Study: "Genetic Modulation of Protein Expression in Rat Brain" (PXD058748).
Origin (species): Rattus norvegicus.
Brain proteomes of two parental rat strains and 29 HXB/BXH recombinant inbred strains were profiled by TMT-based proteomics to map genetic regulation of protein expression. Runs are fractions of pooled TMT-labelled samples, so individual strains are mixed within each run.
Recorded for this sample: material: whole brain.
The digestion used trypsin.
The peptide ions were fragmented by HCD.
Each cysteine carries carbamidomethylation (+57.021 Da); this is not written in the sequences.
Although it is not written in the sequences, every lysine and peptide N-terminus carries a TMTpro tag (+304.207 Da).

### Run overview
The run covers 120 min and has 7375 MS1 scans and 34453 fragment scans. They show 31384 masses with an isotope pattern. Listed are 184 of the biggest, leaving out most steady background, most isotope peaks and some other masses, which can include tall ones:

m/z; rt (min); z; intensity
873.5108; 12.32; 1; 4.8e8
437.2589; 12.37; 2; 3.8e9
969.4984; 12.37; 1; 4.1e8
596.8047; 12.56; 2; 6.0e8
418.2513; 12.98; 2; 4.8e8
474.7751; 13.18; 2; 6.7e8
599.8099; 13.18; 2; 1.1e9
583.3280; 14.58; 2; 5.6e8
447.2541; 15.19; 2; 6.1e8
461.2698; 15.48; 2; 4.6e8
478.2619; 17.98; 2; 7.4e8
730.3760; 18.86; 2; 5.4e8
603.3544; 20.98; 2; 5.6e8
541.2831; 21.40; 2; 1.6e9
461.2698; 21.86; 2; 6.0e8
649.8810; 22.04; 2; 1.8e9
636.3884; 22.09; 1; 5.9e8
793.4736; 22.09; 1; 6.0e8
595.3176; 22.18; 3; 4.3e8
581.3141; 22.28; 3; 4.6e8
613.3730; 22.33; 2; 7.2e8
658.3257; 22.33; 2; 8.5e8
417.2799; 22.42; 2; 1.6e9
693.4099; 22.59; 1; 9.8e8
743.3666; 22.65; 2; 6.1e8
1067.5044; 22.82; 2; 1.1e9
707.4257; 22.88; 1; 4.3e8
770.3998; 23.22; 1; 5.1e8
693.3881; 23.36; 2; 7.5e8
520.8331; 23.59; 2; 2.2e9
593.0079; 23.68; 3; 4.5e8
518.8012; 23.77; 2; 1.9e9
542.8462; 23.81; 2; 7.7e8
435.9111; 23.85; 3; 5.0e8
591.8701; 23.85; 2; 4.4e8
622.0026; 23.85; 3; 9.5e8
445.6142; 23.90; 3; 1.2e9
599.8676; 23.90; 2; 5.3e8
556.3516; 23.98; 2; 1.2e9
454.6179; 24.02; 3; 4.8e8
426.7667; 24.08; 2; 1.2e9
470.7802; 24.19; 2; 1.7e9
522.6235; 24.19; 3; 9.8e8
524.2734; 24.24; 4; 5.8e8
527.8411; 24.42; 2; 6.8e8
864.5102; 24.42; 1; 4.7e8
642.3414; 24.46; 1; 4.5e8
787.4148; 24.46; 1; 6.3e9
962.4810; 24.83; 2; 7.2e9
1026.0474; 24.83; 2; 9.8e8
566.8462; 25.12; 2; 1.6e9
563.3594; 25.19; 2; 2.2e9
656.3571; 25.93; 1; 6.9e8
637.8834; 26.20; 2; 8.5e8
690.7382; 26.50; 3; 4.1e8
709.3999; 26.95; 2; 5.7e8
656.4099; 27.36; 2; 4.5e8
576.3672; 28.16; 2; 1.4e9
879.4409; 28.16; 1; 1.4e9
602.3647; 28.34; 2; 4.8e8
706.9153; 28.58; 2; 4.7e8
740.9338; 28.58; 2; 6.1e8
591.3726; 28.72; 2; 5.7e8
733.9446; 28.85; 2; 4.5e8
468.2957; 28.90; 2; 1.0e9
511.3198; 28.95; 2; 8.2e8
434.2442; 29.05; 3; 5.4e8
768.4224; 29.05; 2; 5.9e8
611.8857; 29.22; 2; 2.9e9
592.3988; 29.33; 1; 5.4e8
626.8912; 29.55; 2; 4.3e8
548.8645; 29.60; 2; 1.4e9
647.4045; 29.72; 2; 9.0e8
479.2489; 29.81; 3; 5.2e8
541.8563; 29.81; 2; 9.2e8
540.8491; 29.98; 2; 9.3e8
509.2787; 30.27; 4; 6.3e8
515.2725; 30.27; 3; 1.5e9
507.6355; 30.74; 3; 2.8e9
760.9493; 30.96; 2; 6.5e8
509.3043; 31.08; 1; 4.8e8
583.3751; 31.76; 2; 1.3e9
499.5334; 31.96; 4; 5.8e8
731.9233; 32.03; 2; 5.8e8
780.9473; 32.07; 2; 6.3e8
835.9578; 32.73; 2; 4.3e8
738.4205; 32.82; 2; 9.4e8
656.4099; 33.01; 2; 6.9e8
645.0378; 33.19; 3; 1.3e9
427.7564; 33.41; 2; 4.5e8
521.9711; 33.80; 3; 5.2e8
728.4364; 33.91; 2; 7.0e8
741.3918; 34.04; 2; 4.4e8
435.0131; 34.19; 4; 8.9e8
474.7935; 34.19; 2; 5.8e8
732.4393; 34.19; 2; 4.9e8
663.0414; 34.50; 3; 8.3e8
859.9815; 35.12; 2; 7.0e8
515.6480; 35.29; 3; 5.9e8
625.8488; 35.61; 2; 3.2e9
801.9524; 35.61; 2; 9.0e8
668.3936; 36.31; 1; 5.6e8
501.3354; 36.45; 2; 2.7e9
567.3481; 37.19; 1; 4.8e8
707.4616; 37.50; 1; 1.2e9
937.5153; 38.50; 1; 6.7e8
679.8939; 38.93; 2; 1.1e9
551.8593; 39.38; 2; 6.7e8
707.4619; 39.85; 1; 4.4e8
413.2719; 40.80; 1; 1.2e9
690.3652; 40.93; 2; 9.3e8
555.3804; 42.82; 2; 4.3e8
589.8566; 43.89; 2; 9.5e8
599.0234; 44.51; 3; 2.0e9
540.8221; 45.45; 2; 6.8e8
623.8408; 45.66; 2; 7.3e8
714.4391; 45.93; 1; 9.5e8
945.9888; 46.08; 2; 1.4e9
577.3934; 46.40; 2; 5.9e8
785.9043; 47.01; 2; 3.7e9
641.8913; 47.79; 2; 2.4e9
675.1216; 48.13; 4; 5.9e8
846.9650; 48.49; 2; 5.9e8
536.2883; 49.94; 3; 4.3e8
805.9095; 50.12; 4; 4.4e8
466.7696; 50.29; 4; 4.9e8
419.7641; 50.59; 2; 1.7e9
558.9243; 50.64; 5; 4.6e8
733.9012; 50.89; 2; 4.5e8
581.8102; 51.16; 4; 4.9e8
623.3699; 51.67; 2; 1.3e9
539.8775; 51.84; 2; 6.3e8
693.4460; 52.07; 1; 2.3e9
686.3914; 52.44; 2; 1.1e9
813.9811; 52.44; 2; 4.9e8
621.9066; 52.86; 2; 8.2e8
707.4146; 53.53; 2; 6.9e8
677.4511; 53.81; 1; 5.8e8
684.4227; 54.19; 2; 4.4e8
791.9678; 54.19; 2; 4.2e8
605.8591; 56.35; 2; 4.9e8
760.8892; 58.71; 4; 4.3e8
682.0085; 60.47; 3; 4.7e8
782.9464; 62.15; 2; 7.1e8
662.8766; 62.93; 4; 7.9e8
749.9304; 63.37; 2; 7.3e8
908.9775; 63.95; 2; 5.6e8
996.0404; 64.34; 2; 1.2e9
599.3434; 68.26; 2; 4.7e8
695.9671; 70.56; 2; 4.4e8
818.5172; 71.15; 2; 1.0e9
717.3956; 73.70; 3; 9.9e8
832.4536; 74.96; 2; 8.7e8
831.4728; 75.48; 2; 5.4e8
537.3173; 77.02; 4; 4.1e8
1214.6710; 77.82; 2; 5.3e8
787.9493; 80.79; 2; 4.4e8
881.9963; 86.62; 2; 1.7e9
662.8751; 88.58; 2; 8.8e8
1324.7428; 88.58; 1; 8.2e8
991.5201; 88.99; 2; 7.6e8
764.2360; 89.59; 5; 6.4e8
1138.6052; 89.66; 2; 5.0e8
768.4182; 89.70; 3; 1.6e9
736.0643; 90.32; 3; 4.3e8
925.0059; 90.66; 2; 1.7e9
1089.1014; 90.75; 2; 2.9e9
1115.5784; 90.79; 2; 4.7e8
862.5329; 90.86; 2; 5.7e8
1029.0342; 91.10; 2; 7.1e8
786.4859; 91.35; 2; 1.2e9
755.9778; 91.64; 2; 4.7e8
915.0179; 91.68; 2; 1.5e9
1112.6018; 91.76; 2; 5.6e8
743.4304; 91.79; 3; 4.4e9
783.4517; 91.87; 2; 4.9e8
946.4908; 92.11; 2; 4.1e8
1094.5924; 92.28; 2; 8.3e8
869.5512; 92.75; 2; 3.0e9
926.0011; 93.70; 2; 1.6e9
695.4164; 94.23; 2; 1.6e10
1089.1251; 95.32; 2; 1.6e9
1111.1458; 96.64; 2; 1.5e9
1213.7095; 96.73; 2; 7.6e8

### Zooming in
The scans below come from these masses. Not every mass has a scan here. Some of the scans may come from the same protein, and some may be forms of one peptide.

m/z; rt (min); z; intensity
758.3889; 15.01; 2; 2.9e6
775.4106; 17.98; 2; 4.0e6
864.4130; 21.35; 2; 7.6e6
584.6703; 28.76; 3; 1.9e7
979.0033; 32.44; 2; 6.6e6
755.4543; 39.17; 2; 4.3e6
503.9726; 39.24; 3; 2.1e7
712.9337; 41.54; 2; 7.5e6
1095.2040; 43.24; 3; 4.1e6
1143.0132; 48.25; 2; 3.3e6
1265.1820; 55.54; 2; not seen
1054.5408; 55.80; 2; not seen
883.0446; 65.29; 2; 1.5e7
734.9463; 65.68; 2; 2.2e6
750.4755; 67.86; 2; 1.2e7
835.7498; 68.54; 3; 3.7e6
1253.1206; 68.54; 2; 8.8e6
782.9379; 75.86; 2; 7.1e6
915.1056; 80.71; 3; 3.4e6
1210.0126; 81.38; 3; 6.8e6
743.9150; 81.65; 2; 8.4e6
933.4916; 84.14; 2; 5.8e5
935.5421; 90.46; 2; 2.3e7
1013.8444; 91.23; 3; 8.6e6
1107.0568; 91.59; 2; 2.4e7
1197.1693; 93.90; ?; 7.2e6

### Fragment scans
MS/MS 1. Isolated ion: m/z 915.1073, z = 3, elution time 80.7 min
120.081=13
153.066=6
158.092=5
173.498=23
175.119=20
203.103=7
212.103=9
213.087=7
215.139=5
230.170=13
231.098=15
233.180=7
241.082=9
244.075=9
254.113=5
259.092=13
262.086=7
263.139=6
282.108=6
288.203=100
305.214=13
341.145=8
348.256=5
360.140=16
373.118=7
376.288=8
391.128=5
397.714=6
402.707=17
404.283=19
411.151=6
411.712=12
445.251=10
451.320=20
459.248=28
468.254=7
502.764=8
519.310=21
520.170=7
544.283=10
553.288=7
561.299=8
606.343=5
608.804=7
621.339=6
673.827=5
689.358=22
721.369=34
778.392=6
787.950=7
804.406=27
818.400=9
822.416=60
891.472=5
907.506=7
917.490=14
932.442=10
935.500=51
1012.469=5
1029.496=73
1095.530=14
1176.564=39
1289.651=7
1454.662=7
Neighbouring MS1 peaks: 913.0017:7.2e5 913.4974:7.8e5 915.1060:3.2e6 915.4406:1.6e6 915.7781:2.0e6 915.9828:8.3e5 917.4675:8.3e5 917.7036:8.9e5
Suggested sequence: VDSDTLCTEEIFPNEGAGTDLR, 0.99
Source protein: NADH-ubiquinone oxidoreductase 75 kDa subunit, mitochondrial (Ndufs1, Q66HF1)
What each peak is: 288.203 y2, 1029.496 y10, 822.416 b5, 935.500 b6, 1176.564 y11, 721.369 b4, 804.406 b5-H2O, 689.358 y7, 519.310 b2, 175.119 y1, 404.283 b1, 360.140 int. TEE, 231.098 int. TE, 917.490 b6-H2O, 1095.530 b7, 259.092 int. EE, 305.214 cleaved tag, 120.081 imm. F, 932.442 y9, 241.082 int. EE-H2O, 818.400 y8, 212.103 int. PN, 244.075 int. CT-H2O, 341.145 int. PNE, 561.299 y5, 376.288 a1, 373.118 int. CTE-H2O, 262.086 int. CT, 203.103 int. TE-CO, 1454.662 b10, 1289.651 y12, 907.506 a6, 213.087 int. TE-H2O, 520.170 int. CTEE, 606.343 b3, 391.128 int. CTE, 1012.469 y10-NH3, 215.139 int. TL, 158.092 y1-NH3

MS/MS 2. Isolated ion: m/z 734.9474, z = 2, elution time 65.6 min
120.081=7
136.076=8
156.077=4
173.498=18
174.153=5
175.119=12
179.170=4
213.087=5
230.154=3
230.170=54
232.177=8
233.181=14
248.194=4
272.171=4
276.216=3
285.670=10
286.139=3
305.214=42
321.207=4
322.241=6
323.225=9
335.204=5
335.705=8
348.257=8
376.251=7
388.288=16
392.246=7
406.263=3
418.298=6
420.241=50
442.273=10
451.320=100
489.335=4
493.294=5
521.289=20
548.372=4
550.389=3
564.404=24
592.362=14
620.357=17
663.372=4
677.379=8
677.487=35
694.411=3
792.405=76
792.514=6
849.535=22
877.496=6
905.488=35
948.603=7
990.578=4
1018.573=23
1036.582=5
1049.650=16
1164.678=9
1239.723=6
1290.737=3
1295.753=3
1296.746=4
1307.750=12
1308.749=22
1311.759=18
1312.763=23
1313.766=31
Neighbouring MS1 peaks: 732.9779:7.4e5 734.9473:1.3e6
Suggested sequence: DTVGDLLK, 0.99
Source protein: Ribonuclease L (2',5'-oligoisoadenylate synthetase-dependent) (Rnasel, A6ICV9)
What each peak is: 451.320 y1, 792.405 b5, 420.241 b1, 305.214 cleaved tag, 677.487 y3, 905.488 b6, 564.404 y2, 1018.573 b7, 849.535 y5, 521.289 b2, 620.357 b3, 1049.650 y7, 592.362 a3, 677.379 b4, 948.603 y6, 392.246 a1, 792.514 y4, 877.496 a6, 493.294 a2, 990.578 a7, 286.139 int. GDL

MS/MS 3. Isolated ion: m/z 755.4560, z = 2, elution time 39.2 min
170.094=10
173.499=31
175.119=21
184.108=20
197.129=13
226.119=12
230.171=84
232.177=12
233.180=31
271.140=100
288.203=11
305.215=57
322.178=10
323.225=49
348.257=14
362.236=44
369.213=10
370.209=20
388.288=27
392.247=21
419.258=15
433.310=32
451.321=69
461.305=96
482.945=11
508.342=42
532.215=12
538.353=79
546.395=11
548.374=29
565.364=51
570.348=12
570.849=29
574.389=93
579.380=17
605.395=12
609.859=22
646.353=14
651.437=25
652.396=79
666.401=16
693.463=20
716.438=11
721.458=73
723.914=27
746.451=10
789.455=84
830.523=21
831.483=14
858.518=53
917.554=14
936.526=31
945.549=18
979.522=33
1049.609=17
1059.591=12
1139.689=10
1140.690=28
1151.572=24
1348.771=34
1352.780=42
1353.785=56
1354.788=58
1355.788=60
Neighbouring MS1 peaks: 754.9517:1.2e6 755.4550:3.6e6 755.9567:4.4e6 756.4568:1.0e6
Suggested sequence: GVLFHSGGK, 0.99
Source protein: Platelet-activating factor acetylhydrolase IB subunit alpha (Pafah1b1, P63004)
What each peak is: 461.305 b2, 574.389 b3, 789.455 y5, 652.396 y4, 721.458 b4, 451.321 y1, 305.215 cleaved tag, 858.518 b5, 565.364 y3, 362.236 b1, 508.342 y2, 433.310 a2, 936.526 y6, 830.523 a5, 693.463 a4, 945.549 b6, 1049.609 y7, 917.554 a6, 1059.591 b8, 546.395 a3, 746.451 prec-H2O²⁺

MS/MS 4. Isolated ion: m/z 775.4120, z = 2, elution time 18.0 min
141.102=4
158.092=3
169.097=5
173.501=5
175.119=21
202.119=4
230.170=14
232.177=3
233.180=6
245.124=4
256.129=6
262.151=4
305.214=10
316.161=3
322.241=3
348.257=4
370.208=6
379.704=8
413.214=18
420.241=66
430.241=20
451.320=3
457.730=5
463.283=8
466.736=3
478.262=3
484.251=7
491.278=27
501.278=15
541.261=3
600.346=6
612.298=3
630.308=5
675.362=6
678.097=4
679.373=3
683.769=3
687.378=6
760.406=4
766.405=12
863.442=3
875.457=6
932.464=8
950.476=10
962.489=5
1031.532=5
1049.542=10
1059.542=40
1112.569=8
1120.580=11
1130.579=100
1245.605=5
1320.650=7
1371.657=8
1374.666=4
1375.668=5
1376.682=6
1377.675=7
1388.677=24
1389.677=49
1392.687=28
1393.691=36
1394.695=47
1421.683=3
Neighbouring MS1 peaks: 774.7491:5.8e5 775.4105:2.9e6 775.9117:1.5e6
Suggested sequence: DAPSTSSVAPASR, 0.99
Source protein: Equilibrative nucleoside transporter 3 (Slc29a3, Q80WK7)
What each peak is: 1130.579 y12, 420.241 b1, 1059.542 y11, 491.278 b2, 175.119 y1, 430.241 y4, 413.214 y4-NH3, 501.278 y5, 766.405 prec-H2O²⁺, 1120.580 b9, 305.214 cleaved tag, 950.476 b7, 1049.542 b8, 932.464 b7-H2O, 463.283 a2, 1112.569 y12-H2O, 484.251 y5-NH3, 256.129 int. APS, 675.362 b4, 687.378 y7, 600.346 y6, 875.457 y9, 169.097 int. AP, 1031.532 b8-H2O, 962.489 y10, 262.151 y2, 245.124 y2-NH3, 141.102 int. AP-CO, 863.442 b6, 158.092 y1-NH3, 316.161 y3-NH3

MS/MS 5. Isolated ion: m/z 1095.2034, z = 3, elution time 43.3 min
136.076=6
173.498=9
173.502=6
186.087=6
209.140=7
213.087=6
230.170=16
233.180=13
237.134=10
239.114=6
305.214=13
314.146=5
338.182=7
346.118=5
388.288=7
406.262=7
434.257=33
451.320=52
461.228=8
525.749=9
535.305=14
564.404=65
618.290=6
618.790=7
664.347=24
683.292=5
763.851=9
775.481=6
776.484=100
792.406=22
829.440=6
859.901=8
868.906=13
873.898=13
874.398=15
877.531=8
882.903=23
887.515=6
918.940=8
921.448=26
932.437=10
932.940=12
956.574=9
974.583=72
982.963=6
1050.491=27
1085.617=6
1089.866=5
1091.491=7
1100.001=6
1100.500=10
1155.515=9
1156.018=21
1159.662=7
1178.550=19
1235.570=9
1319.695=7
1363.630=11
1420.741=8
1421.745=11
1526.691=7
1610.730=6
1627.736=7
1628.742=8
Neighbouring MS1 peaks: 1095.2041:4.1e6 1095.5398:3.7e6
Suggested sequence: ETEQEEQGQYTHVTCGQPTPDLK, 0.99
Source protein: Potassium voltage-gated channel subfamily A member 6 (Kcna6, P17659)
What each peak is: 776.484 y4, 974.583 y6, 564.404 y2, 451.320 y1, 434.257 b1, 1050.491 b6, 921.448 b5, 664.347 b3, 882.903 b12²⁺, 792.406 b4, 1156.018 b17²⁺ iso1, 1178.550 b7, 874.398 b12-NH3²⁺, 535.305 b2, 305.214 cleaved tag, 873.898 b12-H2O²⁺, 932.940 b13²⁺ iso1, 1421.745 y10 iso1, 1363.630 b9, 932.437 b13²⁺, 237.134 int. HV, 1155.515 b17²⁺, 956.574 y6-H2O, 1235.570 b8, 877.531 y5, 1420.741 y10, 1628.742 b11 iso1, 1526.691 b10, 1091.491 b16²⁺, 209.140 int. HV-CO, 338.182 int. THV, 1627.736 b11, 1319.695 y9, 1159.662 y8, 406.262 a1, 186.087 int. QG, 239.114 int. TH, 136.076 imm. Y, 213.087 int. PD, 982.963 b14²⁺, 1085.617 y7-NH3, 314.146 int. QGQ, 346.118 int. CGQ

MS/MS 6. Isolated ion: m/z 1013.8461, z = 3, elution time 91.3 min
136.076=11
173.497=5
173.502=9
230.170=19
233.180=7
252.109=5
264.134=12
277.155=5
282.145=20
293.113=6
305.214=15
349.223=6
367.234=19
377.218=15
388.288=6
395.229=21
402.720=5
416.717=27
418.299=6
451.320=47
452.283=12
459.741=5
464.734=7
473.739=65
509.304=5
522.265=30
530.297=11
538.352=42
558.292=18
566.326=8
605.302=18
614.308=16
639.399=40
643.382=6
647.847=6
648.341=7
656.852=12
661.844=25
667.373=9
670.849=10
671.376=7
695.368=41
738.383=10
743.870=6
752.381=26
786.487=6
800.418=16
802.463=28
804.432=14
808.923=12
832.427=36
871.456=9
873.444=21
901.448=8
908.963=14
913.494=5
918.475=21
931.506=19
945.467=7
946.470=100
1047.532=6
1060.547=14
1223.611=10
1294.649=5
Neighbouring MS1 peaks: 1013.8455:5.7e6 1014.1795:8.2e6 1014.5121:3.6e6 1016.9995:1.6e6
Suggested sequence: FGGEHNPPSIYLEAYEEYTSK, 0.99
Source protein: non-specific serine/threonine protein kinase (Braf, A0ABK0LDY4)
What each peak is: 946.470 b6, 473.739 b6²⁺, 451.320 y1, 538.352 y2, 695.368 b4, 639.399 y3, 832.427 b5, 522.265 b7²⁺, 802.463 y4, 416.717 b5²⁺, 752.381 b11²⁺, 661.844 b10-H2O²⁺, 873.444 b13²⁺, 918.475 a6, 395.229 int. PPSI, 282.145 int. PPS, 931.506 y5, 558.292 int. PPSIY, 605.302 b9-H2O²⁺, 614.308 b9²⁺, 305.214 cleaved tag, 1060.547 y6, 908.963 b14²⁺, 804.432 a5, 808.923 b12²⁺, 264.134 int. PPS-H2O, 452.283 b1, 136.076 imm. Y, 1223.611 y7, 670.849 b10²⁺, 667.373 a4, 566.326 b3, 671.376 int. PPSIYL, 464.734 b6-H2O²⁺, 743.870 b11-NH3²⁺, 293.113 int. YE, 1047.532 y15²⁺, 1294.649 y8, 913.494 y5-H2O, 509.304 b2, 252.109 int. HN, 277.155 int. IY

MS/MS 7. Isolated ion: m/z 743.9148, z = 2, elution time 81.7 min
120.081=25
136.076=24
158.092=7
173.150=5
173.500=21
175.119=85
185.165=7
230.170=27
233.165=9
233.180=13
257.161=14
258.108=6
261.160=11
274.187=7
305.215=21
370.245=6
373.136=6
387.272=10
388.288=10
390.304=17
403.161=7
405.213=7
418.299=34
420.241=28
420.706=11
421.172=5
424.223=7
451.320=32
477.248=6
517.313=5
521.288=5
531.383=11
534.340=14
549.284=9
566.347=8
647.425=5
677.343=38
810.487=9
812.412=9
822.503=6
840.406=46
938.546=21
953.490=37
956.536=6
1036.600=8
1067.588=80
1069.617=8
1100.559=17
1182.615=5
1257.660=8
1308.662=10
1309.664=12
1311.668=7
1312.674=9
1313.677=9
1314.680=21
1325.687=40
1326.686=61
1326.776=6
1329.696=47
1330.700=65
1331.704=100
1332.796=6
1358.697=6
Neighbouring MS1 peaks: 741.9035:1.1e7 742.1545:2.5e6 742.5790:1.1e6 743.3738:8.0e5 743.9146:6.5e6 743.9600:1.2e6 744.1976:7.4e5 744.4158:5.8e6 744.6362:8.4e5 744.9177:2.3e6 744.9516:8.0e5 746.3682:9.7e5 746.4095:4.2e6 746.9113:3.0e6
Suggested sequence: DEQYLFLVR, 0.99
Source protein: Sortilin-related receptor (Sorl1, P0DSP1)
What each peak is: 175.119 y1, 1067.588 y8, 840.406 b4, 677.343 b3, 953.490 b5, 420.241 b1, 120.081 imm. F, 136.076 imm. Y, 938.546 y7, 305.215 cleaved tag, 1100.559 b6, 534.340 y4, 257.161 y2-NH3, 261.160 int. LF, 387.272 y3, 810.487 y6, 233.165 int. LF-CO, 812.412 a4, 549.284 b2, 403.161 int. EQY-H2O, 274.187 y2, 158.092 y1-NH3, 405.213 int. QYL, 424.223 int. YLF, 258.108 int. EQ, 370.245 y3-NH3, 517.313 y4-NH3, 421.172 int. EQY, 647.425 y5, 521.288 a2

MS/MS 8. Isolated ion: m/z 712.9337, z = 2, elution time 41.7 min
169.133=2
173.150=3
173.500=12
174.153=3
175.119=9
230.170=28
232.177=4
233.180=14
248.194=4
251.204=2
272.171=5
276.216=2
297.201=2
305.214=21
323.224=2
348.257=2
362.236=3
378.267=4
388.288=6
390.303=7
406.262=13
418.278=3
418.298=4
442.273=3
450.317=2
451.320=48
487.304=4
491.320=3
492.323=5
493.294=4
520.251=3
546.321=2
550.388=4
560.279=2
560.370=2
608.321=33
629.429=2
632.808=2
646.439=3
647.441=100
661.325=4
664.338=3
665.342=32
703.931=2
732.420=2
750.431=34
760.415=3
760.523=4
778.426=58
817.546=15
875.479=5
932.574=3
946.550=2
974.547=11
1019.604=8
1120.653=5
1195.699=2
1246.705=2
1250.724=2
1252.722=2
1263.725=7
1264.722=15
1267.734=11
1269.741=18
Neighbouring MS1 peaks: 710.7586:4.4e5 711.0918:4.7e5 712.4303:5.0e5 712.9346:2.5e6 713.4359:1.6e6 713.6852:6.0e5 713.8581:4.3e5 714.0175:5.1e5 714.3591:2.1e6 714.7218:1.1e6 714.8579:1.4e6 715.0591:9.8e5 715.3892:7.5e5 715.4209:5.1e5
Suggested sequence: TSDGLPVK, 0.99
Source protein: RNA binding motif protein 6 (Rbm6, A0A8I6A326)
What each peak is: 647.441 y3, 778.426 b5, 451.320 y1, 750.431 a5, 608.321 b3, 665.342 b4, 305.214 cleaved tag, 817.546 y5, 406.262 b1, 974.547 b7, 1019.604 y7, 875.479 b6, 493.294 b2, 378.267 a1, 550.388 y2, 760.523 y4, 760.415 b5-H2O, 932.574 y6, 629.429 y3-H2O, 946.550 a7, 703.931 prec-H2O²⁺

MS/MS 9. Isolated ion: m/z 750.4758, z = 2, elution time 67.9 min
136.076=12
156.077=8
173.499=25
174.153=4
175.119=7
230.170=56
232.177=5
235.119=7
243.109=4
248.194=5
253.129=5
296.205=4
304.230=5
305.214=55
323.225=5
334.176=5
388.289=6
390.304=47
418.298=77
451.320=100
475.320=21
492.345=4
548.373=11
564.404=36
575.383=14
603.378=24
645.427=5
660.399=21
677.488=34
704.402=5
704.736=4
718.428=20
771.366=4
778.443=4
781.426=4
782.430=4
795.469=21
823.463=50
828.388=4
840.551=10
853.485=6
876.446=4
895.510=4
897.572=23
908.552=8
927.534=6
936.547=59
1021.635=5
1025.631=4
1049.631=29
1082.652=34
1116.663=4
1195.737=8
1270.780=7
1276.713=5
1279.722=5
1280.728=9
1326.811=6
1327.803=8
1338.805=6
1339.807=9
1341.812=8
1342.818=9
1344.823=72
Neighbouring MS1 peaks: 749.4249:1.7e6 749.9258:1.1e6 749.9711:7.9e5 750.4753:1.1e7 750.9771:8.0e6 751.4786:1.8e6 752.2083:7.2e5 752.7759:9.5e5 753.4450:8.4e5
Suggested sequence: IGQGYLIK, 0.99
Source protein: Large ribosomal subunit protein uL3 (Rpl3, P21531)
What each peak is: 451.320 y1, 418.298 b1, 936.547 b6, 305.214 cleaved tag, 823.463 b5, 390.304 a1, 564.404 y2, 677.488 y3, 1082.652 y7, 1049.631 b7, 603.378 b3, 897.572 y5, 795.469 a5, 660.399 b4, 475.320 b2, 575.383 a3, 136.076 imm. Y, 840.551 y4, 908.552 a6, 334.176 int. GYL, 1021.635 a7, 243.109 int. GQG, 1025.631 y6

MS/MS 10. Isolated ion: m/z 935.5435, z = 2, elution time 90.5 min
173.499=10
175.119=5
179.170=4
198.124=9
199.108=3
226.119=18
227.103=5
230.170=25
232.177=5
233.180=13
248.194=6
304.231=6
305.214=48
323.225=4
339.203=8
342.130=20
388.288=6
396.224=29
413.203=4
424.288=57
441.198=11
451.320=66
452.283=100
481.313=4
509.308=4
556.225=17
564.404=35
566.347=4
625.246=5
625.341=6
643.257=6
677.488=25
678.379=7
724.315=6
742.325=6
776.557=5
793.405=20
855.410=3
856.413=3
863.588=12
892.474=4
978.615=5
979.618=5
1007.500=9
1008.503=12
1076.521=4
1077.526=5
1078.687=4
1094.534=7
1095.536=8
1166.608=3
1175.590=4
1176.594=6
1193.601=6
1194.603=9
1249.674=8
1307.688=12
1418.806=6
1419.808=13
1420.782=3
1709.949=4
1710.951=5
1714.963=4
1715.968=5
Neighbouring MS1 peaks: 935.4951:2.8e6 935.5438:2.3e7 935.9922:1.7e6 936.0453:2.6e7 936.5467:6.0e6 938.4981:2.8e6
Suggested sequence: FPEDVDSVIIK, 0.99
Source protein: SID1 transmembrane family member 1 (Sidt1, Q6Q3F5)
What each peak is: 452.283 b1, 451.320 y1, 424.288 a1, 305.214 cleaved tag, 564.404 y2, 677.488 y3, 342.130 int. PED, 793.405 b4, 556.225 int. PEDVD, 863.588 y5, 1008.503 b6 iso1, 441.198 int. PEDV, 1007.500 b6, 1194.603 b8 iso1, 1095.536 b7 iso1, 1094.534 b7, 678.379 b3, 1193.601 b8, 1418.806 y10, 643.257 int. PEDVDS, 227.103 int. PE, 776.557 y4, 1077.526 b7-H2O iso1, 979.618 y6 iso1, 978.615 y6, 1076.521 b7-H2O, 892.474 b5, 1175.590 b8-H2O, 199.108 int. PE-CO

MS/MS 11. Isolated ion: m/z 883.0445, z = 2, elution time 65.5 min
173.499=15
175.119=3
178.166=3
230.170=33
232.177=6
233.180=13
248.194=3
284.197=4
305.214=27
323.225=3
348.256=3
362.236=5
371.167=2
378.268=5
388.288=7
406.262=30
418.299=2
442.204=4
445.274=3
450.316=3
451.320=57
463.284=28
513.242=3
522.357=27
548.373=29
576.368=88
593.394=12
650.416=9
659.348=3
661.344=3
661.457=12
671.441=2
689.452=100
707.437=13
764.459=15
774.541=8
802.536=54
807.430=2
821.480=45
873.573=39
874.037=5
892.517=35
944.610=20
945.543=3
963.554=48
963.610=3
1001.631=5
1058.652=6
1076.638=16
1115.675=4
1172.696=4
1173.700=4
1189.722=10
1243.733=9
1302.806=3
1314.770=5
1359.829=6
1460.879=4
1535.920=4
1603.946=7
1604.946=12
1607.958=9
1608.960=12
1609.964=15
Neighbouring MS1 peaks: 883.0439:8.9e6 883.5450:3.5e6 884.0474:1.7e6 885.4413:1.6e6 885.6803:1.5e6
Suggested sequence: TGLLIAAGGGGAAK, 0.99
Source protein: Guanine nucleotide-exchange factor SEC12 (Preb, Q9WTV0)
What each peak is: 689.452 b4, 576.368 b3, 451.320 y1, 802.536 b5, 963.554 y9, 821.480 y7, 873.573 b6, 892.517 y8, 406.262 b1, 548.373 a3, 463.284 b2, 522.357 y2, 305.214 cleaved tag, 944.610 b7, 1076.638 y10, 764.459 y6, 707.437 y5, 661.457 a4, 593.394 y3, 1189.722 y11, 1243.733 b12, 650.416 y4, 774.541 a5, 1359.829 y13, 1058.652 b9, 874.037 prec-H2O²⁺, 1001.631 b8, 378.268 a1, 1314.770 b13, 1115.675 b10, 1173.700 b11 iso1, 284.197 int. GLL, 1172.696 b11, 1302.806 y12, 445.274 b2-H2O, 671.441 b4-H2O

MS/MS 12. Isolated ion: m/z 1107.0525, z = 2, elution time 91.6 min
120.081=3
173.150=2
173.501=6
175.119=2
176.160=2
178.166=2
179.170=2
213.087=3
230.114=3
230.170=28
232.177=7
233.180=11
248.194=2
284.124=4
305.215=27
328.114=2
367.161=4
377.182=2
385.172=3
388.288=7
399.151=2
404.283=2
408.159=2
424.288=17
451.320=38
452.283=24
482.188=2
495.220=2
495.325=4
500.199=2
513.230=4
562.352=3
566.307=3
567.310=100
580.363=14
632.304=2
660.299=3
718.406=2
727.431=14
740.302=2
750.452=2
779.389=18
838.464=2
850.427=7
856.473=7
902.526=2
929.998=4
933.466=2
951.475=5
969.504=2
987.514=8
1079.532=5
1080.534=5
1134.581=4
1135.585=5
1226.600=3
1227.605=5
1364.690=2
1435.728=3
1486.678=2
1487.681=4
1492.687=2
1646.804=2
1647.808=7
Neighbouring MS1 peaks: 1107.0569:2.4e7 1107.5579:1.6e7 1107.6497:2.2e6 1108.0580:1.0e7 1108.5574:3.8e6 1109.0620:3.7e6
Suggested sequence: FDPDATQFMEFEK, 0.99
Source protein: Sodium channel protein type 1 subunit alpha (Scn1a, P04774)
What each peak is: 567.310 b2, 451.320 y1, 305.215 cleaved tag, 452.283 b1, 779.389 b4, 424.288 a1, 727.431 y3, 580.363 y2, 987.514 y5, 850.427 b5, 856.473 y4, 1135.585 y6 iso1, 1080.534 b7 iso1, 951.475 b6, 1079.532 b7, 513.230 int. PDATQ, 1134.581 y6, 284.124 int. PDA, 385.172 int. PDAT, 120.081 imm. F, 1226.600 b8, 230.114 int. TQ, 213.087 int. DP, 660.299 int. PDATQF, 562.352 y2-H2O, 838.464 y4-H2O, 408.159 int. FME, 1646.804 y11, 328.114 int. DPD, 1486.678 b10, 399.151 int. DPDA, 377.182 int. TQF, 933.466 b6-H2O, 969.504 y5-H2O

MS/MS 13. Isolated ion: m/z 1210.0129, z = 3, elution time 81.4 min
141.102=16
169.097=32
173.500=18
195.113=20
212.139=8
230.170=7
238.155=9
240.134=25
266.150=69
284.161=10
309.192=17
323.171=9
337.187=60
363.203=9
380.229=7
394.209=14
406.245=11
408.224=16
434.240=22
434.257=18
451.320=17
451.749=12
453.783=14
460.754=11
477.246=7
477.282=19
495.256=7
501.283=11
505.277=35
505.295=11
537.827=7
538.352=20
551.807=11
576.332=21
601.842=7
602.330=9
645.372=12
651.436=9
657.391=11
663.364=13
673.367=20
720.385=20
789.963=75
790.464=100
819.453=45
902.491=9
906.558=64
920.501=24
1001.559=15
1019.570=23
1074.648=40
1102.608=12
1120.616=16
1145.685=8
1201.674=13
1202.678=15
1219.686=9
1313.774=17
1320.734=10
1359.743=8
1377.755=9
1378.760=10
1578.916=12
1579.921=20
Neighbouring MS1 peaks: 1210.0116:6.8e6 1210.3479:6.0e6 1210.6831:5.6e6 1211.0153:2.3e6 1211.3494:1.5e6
Suggested sequence: EAASGVTVTVTGPPAAPAPAPPAPAAPAPGTLSK, 0.99
Source protein: Voltage-dependent calcium channel gamma-8 subunit (Cacng8, Q8VHW5)
What each peak is: 790.464 y14²⁺ iso1, 789.963 y14²⁺, 266.150 int. PPA, 906.558 y6, 337.187 int. PPAA, 819.453 b6, 1074.648 y8, 505.277 int. PPAAPA, 169.097 int. PA, 240.134 int. PAA, 920.501 b7, 1019.570 b8, 434.240 int. PPAAP, 576.332 b3, 538.352 y2, 195.113 int. PP, 1579.921 y14 iso1, 720.385 b5, 434.257 b1, 1313.774 y11, 451.320 y1, 1120.616 b9, 408.224 int. PAAPA, 141.102 int. PA-CO, 1001.559 b8-H2O, 1202.678 b10-H2O iso1, 453.783 y6²⁺, 1201.674 b10-H2O, 663.364 b4, 1578.916 y14, 1102.608 b9-H2O, 657.391 y11²⁺, 505.295 b2, 1378.760 b12 iso1, 1320.734 b11, 323.171 int. GPPA, 902.491 b7-H2O, 651.436 y3, 363.203 int. PAPP, 1219.686 b10, 1377.755 b12, 1145.685 y9, 1359.743 b12-H2O, 537.827 y8²⁺

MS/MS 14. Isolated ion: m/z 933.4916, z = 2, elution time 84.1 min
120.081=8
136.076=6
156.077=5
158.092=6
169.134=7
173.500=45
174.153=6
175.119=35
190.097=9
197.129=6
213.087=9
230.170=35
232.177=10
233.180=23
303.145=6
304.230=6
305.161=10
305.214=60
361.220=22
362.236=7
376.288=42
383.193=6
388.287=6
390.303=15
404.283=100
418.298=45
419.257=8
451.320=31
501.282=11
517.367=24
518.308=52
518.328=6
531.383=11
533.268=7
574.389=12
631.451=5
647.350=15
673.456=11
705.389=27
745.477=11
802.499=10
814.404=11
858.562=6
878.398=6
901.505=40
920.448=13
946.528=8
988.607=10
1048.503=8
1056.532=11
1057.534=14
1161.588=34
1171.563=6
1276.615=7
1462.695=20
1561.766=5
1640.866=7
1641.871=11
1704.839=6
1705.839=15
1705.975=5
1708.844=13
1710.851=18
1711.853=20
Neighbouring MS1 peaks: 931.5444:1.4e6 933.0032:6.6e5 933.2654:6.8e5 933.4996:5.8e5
Suggested sequence: VWDLQGSEEPVFR, 0.99
Source protein: Testis expressed 54 (Wdr74, B0BNI2)
What each peak is: 404.283 b1, 305.214 cleaved tag, 518.308 y4, 376.288 a1, 175.119 y1, 1161.588 y10, 705.389 b3, 1462.695 y12, 647.350 y5, 920.448 y8, 501.282 y4-NH3, 305.161 y2-NH3, 120.081 imm. F, 946.528 b5, 1048.503 y9, 1276.615 y11, 158.092 y1-NH3

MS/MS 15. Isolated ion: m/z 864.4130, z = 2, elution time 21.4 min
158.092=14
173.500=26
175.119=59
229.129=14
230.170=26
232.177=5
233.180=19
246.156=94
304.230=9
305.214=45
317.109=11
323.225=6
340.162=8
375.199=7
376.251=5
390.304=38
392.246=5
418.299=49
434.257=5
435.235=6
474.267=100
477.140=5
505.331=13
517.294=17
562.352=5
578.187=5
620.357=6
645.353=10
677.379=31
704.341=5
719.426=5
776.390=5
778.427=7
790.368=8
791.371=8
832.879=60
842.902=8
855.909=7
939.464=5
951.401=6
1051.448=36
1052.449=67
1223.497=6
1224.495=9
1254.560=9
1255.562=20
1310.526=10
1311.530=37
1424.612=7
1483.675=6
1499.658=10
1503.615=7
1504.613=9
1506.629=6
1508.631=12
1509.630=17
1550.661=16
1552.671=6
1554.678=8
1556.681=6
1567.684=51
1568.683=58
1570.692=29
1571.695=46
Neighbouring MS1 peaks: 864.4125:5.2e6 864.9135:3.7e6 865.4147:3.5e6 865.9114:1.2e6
Suggested sequence: ISGDTCSGGDVEAR, 0.99
Source protein: Sortilin-related receptor (Sorl1, P0DSP1)
What each peak is: 474.267 y4, 246.156 y2, 175.119 y1, 418.299 b1, 305.214 cleaved tag, 390.304 a1, 1051.448 y10, 677.379 b4, 158.092 y1-NH3, 229.129 y2-NH3, 505.331 b2, 317.109 int. SGGD, 1310.526 y13, 1224.495 y12 iso1, 1254.560 b10, 791.371 y8 iso1, 790.368 y8, 778.427 b5, 375.199 y3, 1223.497 y12, 562.352 b3

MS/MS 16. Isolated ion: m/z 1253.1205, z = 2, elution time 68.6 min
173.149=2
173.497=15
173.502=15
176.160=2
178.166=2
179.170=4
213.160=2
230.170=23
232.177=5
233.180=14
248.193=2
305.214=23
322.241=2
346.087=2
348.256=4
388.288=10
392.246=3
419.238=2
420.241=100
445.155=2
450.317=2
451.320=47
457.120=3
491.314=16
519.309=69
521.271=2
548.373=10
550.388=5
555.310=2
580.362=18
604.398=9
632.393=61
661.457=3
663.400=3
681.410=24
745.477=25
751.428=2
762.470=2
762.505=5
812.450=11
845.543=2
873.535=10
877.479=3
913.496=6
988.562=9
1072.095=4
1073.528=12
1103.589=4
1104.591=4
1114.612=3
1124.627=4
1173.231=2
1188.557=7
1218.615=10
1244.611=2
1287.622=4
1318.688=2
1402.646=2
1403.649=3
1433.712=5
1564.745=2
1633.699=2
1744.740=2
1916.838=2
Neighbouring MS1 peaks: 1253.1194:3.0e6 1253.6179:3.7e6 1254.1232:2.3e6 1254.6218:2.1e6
Suggested sequence: DVILQDDDVDCTMTEK, 0.99
Source protein: Protein kinase C epsilon type (Prkce, P09216)
What each peak is: 420.241 b1, 519.309 b2, 632.393 b3, 451.320 y1, 745.477 b4, 681.410 y3, 305.214 cleaved tag, 580.362 y2, 491.314 a2, 1073.528 y6, 812.450 y4, 1218.615 b8, 873.535 b5, 604.398 a3, 988.562 b6, 1188.557 y7, 913.496 y5, 1104.591 b7 iso1, 1103.589 b7, 1287.622 y8, 392.246 a1, 663.400 y3-H2O, 1403.649 y9 iso1, 1244.611 prec-NH3²⁺, 213.160 int. VI, 845.543 a5, 1402.646 y9, 346.087 int. DDD, 445.155 int. DDDV

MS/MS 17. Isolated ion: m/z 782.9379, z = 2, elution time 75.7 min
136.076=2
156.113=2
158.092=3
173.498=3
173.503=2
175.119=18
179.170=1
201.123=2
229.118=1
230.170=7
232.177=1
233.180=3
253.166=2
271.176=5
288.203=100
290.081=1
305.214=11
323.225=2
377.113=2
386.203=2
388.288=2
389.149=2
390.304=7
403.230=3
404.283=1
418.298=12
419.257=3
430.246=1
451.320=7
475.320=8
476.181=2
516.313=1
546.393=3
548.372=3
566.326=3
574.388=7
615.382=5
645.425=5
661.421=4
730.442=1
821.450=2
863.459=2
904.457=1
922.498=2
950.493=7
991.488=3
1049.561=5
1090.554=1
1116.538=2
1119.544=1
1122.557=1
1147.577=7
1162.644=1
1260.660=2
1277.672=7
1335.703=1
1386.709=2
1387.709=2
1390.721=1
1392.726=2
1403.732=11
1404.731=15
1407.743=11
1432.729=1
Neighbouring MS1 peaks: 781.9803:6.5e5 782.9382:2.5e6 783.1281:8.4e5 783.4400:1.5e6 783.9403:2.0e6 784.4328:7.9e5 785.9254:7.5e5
Suggested sequence: LGVSCEVIDLR, 0.99
Source protein: 2-oxoisovalerate dehydrogenase subunit beta, mitochondrial (Bckdhb, P35738)
What each peak is: 288.203 y2, 175.119 y1, 418.298 b1, 305.214 cleaved tag, 475.320 b2, 950.493 b6, 574.388 b3, 390.304 a1, 1277.672 b9, 1147.577 y10, 271.176 y2-NH3, 615.382 y5, 1049.561 b7, 661.421 b4, 158.092 y1-NH3, 991.488 y8, 403.230 y3, 546.393 a3, 377.113 int. SCE, 922.498 a6, 821.450 b5, 476.181 int. VSCE, 386.203 y3-NH3, 201.123 int. EV-CO, 389.149 int. CEV, 229.118 int. EV, 1162.644 b8, 290.081 int. CE, 516.313 y4, 904.457 y7, 1090.554 y9

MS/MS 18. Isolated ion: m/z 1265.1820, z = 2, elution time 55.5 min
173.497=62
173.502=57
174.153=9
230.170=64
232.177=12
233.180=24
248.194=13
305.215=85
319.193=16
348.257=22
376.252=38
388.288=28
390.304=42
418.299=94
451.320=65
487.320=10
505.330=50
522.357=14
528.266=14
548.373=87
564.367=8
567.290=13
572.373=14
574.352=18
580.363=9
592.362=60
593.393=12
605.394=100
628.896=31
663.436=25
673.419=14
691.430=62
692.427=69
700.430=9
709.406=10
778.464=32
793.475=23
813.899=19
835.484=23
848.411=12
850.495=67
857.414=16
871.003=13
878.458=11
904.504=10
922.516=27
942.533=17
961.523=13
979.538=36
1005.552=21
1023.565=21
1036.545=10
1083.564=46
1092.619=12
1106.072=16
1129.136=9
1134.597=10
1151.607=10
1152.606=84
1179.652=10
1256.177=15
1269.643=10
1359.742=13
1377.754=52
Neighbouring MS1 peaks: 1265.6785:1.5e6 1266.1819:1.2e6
Suggested sequence: LSSVSGSTEPTSLEGTSGPK, 0.99
Source protein: Caskin-2 (Caskin2, A6HKQ8)
What each peak is: 605.394 y3, 418.299 b1, 548.373 y2, 305.215 cleaved tag, 1152.606 b9, 692.427 y4, 850.495 y6, 451.320 y1, 691.430 b4, 592.362 b3, 1377.754 y11, 505.330 b2, 390.304 a1, 979.538 y7, 778.464 b5, 922.516 b7, 663.436 a4, 835.484 b6, 793.475 y5, 1023.565 b8, 1005.552 b8-H2O, 574.352 b3-H2O, 1256.177 prec-H2O²⁺, 528.266 int. PTSLE, 673.419 b4-H2O, 961.523 y7-H2O, 1359.742 y11-H2O, 1092.619 y8, 1179.652 y9, 487.320 b2-H2O, 904.504 b7-H2O, 1134.597 b9-H2O, 564.367 a3

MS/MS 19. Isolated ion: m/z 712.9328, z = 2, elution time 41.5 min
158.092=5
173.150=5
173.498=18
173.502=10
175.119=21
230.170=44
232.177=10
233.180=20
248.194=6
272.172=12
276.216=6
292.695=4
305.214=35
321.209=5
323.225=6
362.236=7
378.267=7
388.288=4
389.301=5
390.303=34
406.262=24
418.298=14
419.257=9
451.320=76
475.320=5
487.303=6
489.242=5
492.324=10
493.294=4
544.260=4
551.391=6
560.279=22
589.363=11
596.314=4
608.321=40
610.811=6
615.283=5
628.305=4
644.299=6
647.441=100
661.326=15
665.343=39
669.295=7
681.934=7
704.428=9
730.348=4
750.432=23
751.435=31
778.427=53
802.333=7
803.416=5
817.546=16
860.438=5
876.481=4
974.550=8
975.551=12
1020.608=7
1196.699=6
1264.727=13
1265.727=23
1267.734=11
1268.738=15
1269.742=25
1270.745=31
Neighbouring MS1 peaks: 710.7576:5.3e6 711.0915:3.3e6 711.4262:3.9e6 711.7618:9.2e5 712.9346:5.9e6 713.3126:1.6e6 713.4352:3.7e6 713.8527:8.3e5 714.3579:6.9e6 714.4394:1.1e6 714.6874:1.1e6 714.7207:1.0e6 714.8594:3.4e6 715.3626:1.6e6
The same precursor as scan 8 and at about the same time. The peaks in common include that scan's b2, b3, b4, b5, b7, y1, y3 and y5.
Suggested sequence: TSDGLPVK, 0.95
Source protein: RNA binding motif protein 6 (Rbm6, A0A8I6A326)
What each peak is: 647.441 y3, 451.320 y1, 778.427 b5, 608.321 b3, 665.343 b4, 305.214 cleaved tag, 406.262 b1, 750.432 a5, 817.546 y5, 974.550 b7, 378.267 a1, 493.294 b2

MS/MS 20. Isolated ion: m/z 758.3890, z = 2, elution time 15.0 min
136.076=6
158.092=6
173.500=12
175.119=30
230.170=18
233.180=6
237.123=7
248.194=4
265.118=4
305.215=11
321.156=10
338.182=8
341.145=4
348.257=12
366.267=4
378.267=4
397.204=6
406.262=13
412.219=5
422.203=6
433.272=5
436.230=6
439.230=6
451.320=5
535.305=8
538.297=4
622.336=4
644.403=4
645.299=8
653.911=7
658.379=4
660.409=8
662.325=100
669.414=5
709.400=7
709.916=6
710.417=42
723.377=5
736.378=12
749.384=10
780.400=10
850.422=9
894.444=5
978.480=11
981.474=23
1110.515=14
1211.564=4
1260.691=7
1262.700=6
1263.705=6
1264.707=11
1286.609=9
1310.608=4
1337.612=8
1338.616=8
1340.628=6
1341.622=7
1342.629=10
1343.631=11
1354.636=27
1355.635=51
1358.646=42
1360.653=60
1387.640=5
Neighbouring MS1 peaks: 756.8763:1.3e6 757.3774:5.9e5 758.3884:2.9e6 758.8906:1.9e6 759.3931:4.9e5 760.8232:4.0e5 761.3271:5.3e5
Suggested sequence: TESNGGQVTYR, 0.99
Source protein: Upstream stimulatory factor 2 (Usf2, Q63665)
What each peak is: 175.119 y1, 981.474 y9, 1110.515 y10, 406.262 b1, 736.378 b4, 305.215 cleaved tag, 978.480 b7, 780.400 y7, 321.156 y2-NH3, 749.384 prec-H2O²⁺, 850.422 b6, 535.305 b2, 338.182 y2, 158.092 y1-NH3, 422.203 y3-NH3, 439.230 y3, 136.076 imm. Y, 894.444 y8, 723.377 y6, 622.336 b3, 538.297 y4, 378.267 a1

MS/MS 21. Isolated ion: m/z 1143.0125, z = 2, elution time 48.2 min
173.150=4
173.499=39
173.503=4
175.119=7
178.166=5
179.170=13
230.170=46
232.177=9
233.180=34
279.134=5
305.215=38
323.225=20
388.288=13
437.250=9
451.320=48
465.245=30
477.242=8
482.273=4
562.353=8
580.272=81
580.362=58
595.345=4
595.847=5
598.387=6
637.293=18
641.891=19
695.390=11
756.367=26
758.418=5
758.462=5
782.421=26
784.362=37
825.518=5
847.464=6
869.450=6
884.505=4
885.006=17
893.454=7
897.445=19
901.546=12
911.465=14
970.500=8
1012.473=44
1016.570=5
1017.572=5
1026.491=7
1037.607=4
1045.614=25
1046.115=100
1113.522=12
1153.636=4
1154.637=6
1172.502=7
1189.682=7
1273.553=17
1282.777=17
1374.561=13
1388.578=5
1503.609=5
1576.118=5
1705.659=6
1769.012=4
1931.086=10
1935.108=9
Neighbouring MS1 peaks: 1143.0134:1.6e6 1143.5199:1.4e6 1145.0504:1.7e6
Suggested sequence: CDGFLDCSDESDEK, 0.99
Source protein: Sortilin-related receptor (Sorl1, P0DSP1)
What each peak is: 580.272 b2, 580.362 y2, 451.320 y1, 1012.473 b6, 305.215 cleaved tag, 784.362 b4, 465.245 b1, 756.367 a4, 782.421 y4, 897.445 b5, 637.293 b3, 1273.553 y8, 911.465 y5, 1374.561 b9, 1113.522 y7, 695.390 y3, 437.250 a1, 562.353 y2-H2O, 893.454 y5-H2O, 1172.502 b7, 1026.491 y6, 869.450 a5, 1705.659 b12, 1388.578 y9, 1503.609 b10

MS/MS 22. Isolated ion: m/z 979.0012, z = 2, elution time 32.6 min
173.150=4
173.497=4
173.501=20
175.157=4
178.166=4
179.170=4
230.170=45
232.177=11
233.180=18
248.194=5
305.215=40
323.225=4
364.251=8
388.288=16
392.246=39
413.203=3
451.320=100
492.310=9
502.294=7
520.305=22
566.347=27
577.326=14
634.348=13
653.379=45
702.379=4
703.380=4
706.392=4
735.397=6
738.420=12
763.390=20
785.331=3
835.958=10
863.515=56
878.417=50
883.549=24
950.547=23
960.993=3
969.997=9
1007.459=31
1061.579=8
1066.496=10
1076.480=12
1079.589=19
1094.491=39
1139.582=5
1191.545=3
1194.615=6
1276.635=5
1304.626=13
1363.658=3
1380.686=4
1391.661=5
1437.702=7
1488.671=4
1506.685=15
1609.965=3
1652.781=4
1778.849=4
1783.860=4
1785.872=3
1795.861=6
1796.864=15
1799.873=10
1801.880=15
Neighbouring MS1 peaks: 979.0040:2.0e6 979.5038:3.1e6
Suggested sequence: SQGGEDESPLSDK, 0.99
Source protein: Repressor of RNA polymerase III transcription MAF1 homolog (Maf1, Q5XIH0)
What each peak is: 451.320 y1, 863.515 y5, 878.417 b6, 653.379 y3, 305.215 cleaved tag, 392.246 b1, 1094.491 b8, 1007.459 b7, 566.347 y2, 950.547 y6, 520.305 b2, 763.390 b5, 1079.589 y7, 1506.685 b12, 577.326 b3, 1304.626 b10, 634.348 b4, 1076.480 b8-H2O, 1066.496 a8, 969.997 prec-H2O²⁺, 492.310 a2, 1061.579 y7-H2O, 364.251 a1, 1437.702 y11, 502.294 b2-H2O, 735.397 a5, 1194.615 y8, 1276.635 a10, 1391.661 b11, 1380.686 y10, 1488.671 b12-H2O, 413.203 int. PLSD, 1191.545 b9, 1363.658 y10-NH3

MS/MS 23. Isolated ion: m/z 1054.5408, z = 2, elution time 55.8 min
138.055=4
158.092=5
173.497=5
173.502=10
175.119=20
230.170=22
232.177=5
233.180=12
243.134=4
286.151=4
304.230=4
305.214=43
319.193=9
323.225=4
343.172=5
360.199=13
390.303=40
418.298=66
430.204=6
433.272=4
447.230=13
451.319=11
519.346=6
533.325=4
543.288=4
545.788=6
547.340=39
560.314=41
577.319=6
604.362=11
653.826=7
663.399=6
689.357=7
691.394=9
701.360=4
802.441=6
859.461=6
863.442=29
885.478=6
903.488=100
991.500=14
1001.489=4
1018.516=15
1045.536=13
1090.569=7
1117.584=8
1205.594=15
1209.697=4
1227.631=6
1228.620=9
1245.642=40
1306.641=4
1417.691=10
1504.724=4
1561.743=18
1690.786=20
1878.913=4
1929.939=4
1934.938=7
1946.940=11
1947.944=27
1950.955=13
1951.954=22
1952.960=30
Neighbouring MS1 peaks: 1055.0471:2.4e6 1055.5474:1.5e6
Suggested sequence: IEGSGDQVDTLELSGGAR, 0.99
Source protein: Dynamin-2 (Dnm2, P39052)
What each peak is: 903.488 y9, 418.298 b1, 305.214 cleaved tag, 560.314 y6, 390.303 a1, 1245.642 y12, 547.340 b2, 863.442 b6, 175.119 y1, 1690.786 y17, 1561.743 y16, 1018.516 y10, 1205.594 b9, 991.500 b7, 447.230 y5, 360.199 y4, 1045.536 prec-H2O²⁺, 604.362 b3, 1417.691 y14, 1228.620 y12-NH3, 691.394 b4, 1117.584 y11, 689.357 y7, 1090.569 b8, 1227.631 y12-H2O, 519.346 a2, 885.478 y9-H2O, 663.399 a4, 802.441 y8, 430.204 y5-NH3, 158.092 y1-NH3, 343.172 y4-NH3, 543.288 y6-NH3, 243.134 int. LE, 1306.641 b10, 1001.489 y10-NH3, 286.151 y3-NH3, 1504.724 y15

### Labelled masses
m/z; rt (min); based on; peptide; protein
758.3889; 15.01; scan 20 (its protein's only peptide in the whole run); TESNGGQVTYR; Usf2 (rests on one peptide)
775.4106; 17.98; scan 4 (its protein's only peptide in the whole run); DAPSTSSVAPASR; Slc29a3 (rests on one peptide)
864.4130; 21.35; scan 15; ISGDTCSGGDVEAR; Sorl1
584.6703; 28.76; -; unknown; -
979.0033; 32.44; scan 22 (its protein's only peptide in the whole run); SQGGEDESPLSDK; Maf1 (rests on one peptide)
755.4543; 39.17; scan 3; GVLFHSGGK; Pafah1b1
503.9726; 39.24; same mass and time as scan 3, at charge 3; GVLFHSGGK; Pafah1b1
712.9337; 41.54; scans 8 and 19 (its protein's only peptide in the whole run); TSDGLPVK; Rbm6 (rests on one peptide)
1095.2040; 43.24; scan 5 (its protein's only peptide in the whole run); ETEQEEQGQYTHVTCGQPTPDLK; Kcna6 (rests on one peptide)
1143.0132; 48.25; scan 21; CDGFLDCSDESDEK; Sorl1
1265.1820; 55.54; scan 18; LSSVSGSTEPTSLEGTSGPK; Caskin2
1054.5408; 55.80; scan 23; IEGSGDQVDTLELSGGAR; Dnm2
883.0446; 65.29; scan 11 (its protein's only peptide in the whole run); TGLLIAAGGGGAAK; Preb (rests on one peptide)
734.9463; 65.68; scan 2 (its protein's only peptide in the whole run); DTVGDLLK; Rnasel (rests on one peptide)
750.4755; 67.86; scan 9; IGQGYLIK; Rpl3
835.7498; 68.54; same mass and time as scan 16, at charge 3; DVILQDDDVDCTMTEK; Prkce
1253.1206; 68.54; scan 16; DVILQDDDVDCTMTEK; Prkce
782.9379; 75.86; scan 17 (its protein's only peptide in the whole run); LGVSCEVIDLR; Bckdhb (rests on one peptide)
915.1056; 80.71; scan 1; VDSDTLCTEEIFPNEGAGTDLR; Ndufs1
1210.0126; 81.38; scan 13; EAASGVTVTVTGPPAAPAPAPPAPAAPAPGTLSK; Cacng8
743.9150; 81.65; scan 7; DEQYLFLVR; Sorl1
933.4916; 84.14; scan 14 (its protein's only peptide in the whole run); VWDLQGSEEPVFR; Wdr74 (rests on one peptide)
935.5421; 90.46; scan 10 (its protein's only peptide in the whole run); FPEDVDSVIIK; Sidt1 (rests on one peptide)
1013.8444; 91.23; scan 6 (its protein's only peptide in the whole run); FGGEHNPPSIYLEAYEEYTSK; Braf (rests on one peptide)
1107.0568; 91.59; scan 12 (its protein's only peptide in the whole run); FDPDATQFMEFEK; Scn1a (rests on one peptide)
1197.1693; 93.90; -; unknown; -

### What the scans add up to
- Scans 7, 15 and 21: 3 peptides of Sortilin-related receptor (Sorl1, P0DSP1). These scans cover residues 731-744, 1534-1547 and 1903-1911 of its 2215 residues.